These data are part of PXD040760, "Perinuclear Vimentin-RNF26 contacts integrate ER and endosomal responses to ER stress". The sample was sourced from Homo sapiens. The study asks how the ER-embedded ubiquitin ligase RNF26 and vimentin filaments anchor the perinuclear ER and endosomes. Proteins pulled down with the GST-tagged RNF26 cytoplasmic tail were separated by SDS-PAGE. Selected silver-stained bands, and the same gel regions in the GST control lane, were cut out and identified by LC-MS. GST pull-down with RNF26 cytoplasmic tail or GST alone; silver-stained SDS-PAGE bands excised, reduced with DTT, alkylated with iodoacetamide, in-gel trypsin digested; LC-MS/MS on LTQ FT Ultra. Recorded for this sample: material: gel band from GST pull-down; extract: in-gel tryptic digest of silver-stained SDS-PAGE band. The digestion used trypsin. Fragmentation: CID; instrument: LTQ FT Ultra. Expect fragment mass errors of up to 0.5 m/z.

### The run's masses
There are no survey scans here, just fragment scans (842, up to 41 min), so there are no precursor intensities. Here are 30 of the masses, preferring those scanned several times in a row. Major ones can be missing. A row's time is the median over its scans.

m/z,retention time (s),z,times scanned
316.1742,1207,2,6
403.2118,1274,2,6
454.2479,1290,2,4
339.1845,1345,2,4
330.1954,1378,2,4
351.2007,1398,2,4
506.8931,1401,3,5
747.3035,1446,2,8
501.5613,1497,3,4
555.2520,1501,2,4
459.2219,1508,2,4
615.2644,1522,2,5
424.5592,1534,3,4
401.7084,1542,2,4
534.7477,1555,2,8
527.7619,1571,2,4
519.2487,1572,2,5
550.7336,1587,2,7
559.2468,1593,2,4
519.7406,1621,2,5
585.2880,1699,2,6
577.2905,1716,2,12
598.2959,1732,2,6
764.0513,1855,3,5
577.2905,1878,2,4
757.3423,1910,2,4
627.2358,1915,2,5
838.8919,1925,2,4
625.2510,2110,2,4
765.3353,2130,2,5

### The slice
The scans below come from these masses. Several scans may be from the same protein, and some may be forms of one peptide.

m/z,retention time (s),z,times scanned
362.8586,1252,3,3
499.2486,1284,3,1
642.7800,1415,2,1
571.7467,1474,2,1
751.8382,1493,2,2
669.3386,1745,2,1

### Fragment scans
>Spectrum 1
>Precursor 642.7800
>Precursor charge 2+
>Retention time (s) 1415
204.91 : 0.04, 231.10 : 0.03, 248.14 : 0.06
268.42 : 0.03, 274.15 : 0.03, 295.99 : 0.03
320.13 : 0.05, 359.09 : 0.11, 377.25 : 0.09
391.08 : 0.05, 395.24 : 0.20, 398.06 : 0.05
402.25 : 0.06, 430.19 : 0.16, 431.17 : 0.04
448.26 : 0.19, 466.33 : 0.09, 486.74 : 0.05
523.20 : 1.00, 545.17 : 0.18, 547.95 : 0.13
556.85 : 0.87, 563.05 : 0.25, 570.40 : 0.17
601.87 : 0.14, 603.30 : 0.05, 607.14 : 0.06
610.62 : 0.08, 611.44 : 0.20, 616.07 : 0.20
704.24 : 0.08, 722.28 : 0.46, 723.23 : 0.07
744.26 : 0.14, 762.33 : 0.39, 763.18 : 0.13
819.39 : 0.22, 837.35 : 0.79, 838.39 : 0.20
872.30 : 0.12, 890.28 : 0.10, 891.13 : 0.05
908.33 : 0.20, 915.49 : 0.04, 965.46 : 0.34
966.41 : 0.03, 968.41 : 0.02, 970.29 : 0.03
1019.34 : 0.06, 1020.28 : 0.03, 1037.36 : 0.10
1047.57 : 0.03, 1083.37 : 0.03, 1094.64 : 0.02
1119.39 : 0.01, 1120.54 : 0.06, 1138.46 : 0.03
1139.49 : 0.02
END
Identified fragments: 248.14 = y2+ | 395.24 = y3+ | 466.33 = y4+ | 523.20 = y5+ | 722.28 = y7+ | 837.35 = y8+ | 908.33 = y9+ | 965.46 = y10+ | 556.85 = y11++ | 320.13 = b3+ | 377.25 = b4+ | 448.26 = b5+ | 563.05 = b6+ | 762.33 = b8+ | 819.39 = b9+ | 890.28 = b10+ | 1037.36 = b11+ | 1138.46 = b12+ | 231.10 = y2-NH3+ | 704.24 = y7-H2O+ | 1094.64 = y11-H2O+ | 547.95 = y11-H2O++ | 359.09 = b4-H2O+ | 430.19 = b5-H2O+ | 545.17 = b6-H2O+ | 616.07 = b7-H2O+ | 744.26 = b8-H2O+ | 872.30 = b10-H2O+ | 1019.34 = b11-H2O+ | 1120.54 = b12-H2O+ | 431.17 = b5-H2O+ M+1 | 723.23 = y7+ M+1 | 763.18 = b8+ M+1 | 838.39 = y8+ M+1 | 891.13 = b10+ M+1 | 966.41 = y10+ M+1 | 1139.49 = b12+ M+1
Plausible peptides:
  GDFGADAQGAM[Oxidation]TK (prob. 99%)

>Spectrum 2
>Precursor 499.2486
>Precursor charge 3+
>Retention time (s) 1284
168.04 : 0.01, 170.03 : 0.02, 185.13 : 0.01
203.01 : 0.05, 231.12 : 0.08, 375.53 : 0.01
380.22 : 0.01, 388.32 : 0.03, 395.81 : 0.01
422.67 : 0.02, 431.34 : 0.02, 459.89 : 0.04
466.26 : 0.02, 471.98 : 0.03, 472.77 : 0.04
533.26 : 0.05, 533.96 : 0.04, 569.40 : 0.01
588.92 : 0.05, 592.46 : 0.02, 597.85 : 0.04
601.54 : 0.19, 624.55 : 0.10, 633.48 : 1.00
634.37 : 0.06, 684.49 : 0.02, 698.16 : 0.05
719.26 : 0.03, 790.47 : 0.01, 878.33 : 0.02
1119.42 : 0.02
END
Identified fragments: 388.32 = y3+ | 719.26 = y6+ | 790.47 = y7+ | 533.26 = y9++ | 597.85 = y10++ | 633.48 = y11++ | 422.67 = y11+++ | 698.16 = y12++ | 231.12 = b2+ | 588.92 = y10-H2O++ | 624.55 = y11-H2O++ | 203.01 = a2+
Plausible peptides:
  TEAEM[Oxidation]KASEDLKK (prob. 99%)

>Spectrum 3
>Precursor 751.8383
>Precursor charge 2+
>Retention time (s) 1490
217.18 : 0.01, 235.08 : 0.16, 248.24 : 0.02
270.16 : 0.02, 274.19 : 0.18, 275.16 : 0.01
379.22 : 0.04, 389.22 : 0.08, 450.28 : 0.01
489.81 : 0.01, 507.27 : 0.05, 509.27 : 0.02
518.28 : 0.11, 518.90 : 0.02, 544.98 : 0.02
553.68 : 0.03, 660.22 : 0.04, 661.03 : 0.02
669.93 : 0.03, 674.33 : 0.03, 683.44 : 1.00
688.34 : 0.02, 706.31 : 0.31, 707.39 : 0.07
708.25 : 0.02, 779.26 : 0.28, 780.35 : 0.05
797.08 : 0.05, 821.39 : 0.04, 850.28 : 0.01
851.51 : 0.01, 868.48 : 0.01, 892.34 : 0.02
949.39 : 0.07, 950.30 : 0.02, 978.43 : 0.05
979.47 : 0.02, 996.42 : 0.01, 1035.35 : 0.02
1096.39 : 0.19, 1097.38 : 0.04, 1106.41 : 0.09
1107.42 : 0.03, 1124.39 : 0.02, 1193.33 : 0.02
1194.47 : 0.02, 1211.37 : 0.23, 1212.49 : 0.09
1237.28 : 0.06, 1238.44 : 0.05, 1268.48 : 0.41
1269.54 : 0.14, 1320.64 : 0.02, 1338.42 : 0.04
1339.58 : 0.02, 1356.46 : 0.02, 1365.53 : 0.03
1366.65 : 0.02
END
Identified fragments: 248.24 = y2+ | 450.28 = y4+ | 507.27 = y5+ | 706.31 = y7+ | 821.39 = y8+ | 892.34 = y9+ | 949.39 = y10+ | 1096.39 = y11+ | 1211.37 = y12+ | 1268.48 = y13+ | 1365.53 = y14+ | 683.44 = y14++ | 235.08 = b2+ | 797.08 = b8+ | 996.42 = b10+ | 1124.39 = b12+ | 1356.46 = b14+ | 688.34 = y7-H2O+ | 274.19 = b3-H2O+ | 389.22 = b4-H2O+ | 779.26 = b8-H2O+ | 850.28 = b9-H2O+ | 978.43 = b10-H2O+ | 1035.35 = b11-H2O+ | 518.28 = b11-H2O++ | 1106.41 = b12-H2O+ | 1338.42 = b14-H2O+ | 707.39 = y7+ M+1 | 780.35 = b8-H2O+ M+1 | 950.30 = y10+ M+1 | 1097.38 = y11+ M+1 | 1212.49 = y12+ M+1 | 1269.54 = y13+ M+1 | 1366.65 = y14+ M+1
Plausible peptides:
  HPGDFGADAQGAMTK (prob. 99%)

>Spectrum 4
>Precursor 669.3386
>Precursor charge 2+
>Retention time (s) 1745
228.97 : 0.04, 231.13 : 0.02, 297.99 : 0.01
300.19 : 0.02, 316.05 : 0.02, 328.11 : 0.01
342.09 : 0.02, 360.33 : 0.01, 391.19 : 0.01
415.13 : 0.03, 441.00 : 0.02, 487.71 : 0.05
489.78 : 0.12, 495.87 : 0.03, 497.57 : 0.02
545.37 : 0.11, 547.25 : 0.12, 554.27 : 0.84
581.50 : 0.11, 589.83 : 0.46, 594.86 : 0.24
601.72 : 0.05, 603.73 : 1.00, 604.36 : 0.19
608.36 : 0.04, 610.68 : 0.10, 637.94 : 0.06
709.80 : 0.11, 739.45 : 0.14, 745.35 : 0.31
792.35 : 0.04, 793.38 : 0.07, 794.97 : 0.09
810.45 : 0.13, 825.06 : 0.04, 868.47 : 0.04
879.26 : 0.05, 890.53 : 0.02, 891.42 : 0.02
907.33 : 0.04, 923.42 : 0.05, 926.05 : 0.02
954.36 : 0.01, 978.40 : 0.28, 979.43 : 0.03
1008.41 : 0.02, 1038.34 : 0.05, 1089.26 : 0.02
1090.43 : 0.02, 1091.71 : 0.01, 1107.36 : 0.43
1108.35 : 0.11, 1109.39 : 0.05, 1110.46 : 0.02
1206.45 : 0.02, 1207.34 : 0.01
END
Identified fragments: 231.13 = y2+ | 545.37 = y5+ | 739.45 = y7+ | 810.45 = y8+ | 923.42 = y9+ | 1038.34 = y10+ | 228.97 = b2+ | 415.13 = b4+ | 978.40 = b10+ | 489.78 = b10++ | 1107.36 = b11+ | 554.27 = b11++ | 603.73 = b12++ | 792.35 = y8-H2O+ | 610.68 = y12-H2O++ | 1090.43 = b11-NH3+ | 594.86 = b12-H2O++ | 979.43 = b10+ M+1 | 1108.35 = b11+ M+1
Plausible peptides:
  VEADIAGHGQEVL (prob. 99%)

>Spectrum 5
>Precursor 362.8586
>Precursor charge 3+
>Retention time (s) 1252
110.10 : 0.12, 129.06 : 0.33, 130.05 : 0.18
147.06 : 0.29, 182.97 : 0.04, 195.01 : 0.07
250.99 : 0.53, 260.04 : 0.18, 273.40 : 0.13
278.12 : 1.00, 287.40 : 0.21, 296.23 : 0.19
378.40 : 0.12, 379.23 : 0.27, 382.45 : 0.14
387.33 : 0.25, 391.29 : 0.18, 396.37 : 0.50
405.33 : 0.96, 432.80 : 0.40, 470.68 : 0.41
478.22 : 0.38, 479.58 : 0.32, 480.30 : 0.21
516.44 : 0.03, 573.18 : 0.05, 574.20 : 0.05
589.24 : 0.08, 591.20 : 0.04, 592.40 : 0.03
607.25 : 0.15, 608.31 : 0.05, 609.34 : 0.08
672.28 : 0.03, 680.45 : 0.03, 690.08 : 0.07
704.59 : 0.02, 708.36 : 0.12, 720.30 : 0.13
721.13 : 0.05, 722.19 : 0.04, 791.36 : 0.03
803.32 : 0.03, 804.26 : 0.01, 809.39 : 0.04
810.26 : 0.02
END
Identified fragments: 147.06 = y1+ | 278.12 = y2+ | 478.22 = y4+ | 607.25 = y5+ | 708.36 = y6+ | 250.99 = b2+ | 379.23 = b3+ | 480.30 = b4+ | 609.34 = b5+ | 680.45 = b6+ | 809.39 = b7+ | 405.33 = b7++ | 470.68 = b8++ | 129.06 = y1-H2O+ | 260.04 = y2-H2O+ | 589.24 = y5-H2O+ | 296.23 = b5-H2O++ | 791.36 = b7-H2O+ | 396.37 = b7-H2O++ | 110.10 = immonium H | 608.31 = y5+ M+1 | 810.26 = b7+ M+1
Plausible peptides:
  HLKTEAEMK (prob. 99%)

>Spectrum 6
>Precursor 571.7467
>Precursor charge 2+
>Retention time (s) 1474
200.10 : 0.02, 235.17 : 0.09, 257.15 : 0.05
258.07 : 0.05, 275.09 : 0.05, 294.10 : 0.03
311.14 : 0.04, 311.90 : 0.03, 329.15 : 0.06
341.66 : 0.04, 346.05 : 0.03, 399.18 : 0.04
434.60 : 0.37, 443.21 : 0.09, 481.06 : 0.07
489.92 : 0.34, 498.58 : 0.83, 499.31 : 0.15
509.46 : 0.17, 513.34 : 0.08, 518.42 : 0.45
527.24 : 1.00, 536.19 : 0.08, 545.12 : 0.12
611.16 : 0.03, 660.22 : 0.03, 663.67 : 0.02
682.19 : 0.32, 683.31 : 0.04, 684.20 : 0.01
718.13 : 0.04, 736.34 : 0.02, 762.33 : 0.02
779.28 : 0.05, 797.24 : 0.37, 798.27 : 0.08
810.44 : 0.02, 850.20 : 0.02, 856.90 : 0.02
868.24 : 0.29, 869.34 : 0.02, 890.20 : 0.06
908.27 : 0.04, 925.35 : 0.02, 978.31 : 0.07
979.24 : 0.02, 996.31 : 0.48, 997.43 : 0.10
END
Compared with scan 3, the neutral mass is about 360.18 Da lighter. Recurring here: scan 3's b2+, b8+ and b10+. Shifted by that mass: that scan's y7+ to 346.05 (y4+ here), y11+ to 736.34 (y8+ here), y13+ to 908.27 (y10+ here).
Identified fragments: 275.09 = y3+ | 346.05 = y4+ | 736.34 = y8+ | 908.27 = y10+ | 235.17 = b2+ | 611.16 = b6+ | 682.19 = b7+ | 797.24 = b8+ | 868.24 = b9+ | 434.60 = b9++ | 996.31 = b10+ | 498.58 = b10++ | 527.24 = b11++ | 329.15 = y4-NH3+ | 443.21 = y5-H2O+ | 718.13 = y8-H2O+ | 890.20 = y10-H2O+ | 536.19 = b5-H2O+ | 779.28 = b8-H2O+ | 850.20 = b9-H2O+ | 978.31 = b10-H2O+ | 683.31 = b7+ M+1 | 798.27 = b8+ M+1 | 869.34 = b9+ M+1 | 997.43 = b10+ M+1
Plausible peptides:
  HPGDFGADAQGA (prob. 99%)

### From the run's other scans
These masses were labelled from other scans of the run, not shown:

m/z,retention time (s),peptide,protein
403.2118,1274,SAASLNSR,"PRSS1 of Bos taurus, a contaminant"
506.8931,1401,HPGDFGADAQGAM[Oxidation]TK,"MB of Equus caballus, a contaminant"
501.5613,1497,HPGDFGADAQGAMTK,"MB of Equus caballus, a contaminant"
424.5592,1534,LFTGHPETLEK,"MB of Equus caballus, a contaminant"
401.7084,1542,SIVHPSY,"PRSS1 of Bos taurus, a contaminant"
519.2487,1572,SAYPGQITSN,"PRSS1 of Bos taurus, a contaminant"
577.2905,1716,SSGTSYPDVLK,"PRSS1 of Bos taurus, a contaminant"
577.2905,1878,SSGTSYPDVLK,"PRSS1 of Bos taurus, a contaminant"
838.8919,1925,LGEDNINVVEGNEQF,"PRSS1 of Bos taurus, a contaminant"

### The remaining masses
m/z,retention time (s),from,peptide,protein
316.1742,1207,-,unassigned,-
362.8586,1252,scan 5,HLKTEAEMK,"MB of Equus caballus, a contaminant"
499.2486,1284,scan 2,TEAEM[Oxidation]KASEDLKK,"MB of Equus caballus, a contaminant"
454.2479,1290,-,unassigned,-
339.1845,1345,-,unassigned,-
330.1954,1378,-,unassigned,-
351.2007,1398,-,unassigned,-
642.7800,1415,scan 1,GDFGADAQGAM[Oxidation]TK,"MB of Equus caballus, a contaminant"
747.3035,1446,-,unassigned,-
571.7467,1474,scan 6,HPGDFGADAQGA,"MB of Equus caballus, a contaminant"
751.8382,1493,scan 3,HPGDFGADAQGAMTK,"MB of Equus caballus, a contaminant"
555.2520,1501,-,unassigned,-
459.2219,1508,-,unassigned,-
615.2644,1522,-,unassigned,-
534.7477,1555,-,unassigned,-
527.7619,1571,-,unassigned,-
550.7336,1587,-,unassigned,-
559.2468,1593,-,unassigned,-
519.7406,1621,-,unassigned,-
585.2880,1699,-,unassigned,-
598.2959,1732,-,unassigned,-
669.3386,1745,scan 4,VEADIAGHGQEVL,"MB of Equus caballus, a contaminant"
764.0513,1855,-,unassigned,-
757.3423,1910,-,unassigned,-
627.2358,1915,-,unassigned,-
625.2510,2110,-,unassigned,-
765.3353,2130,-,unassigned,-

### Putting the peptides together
- Scans 1, 2, 3, 4, 5 and 6: 6 peptides of Myoglobin (MB, P68082, Equus caballus), a common contaminant. These scans cover residues 18-30, 49-64 and 120-134 of its 154 residues.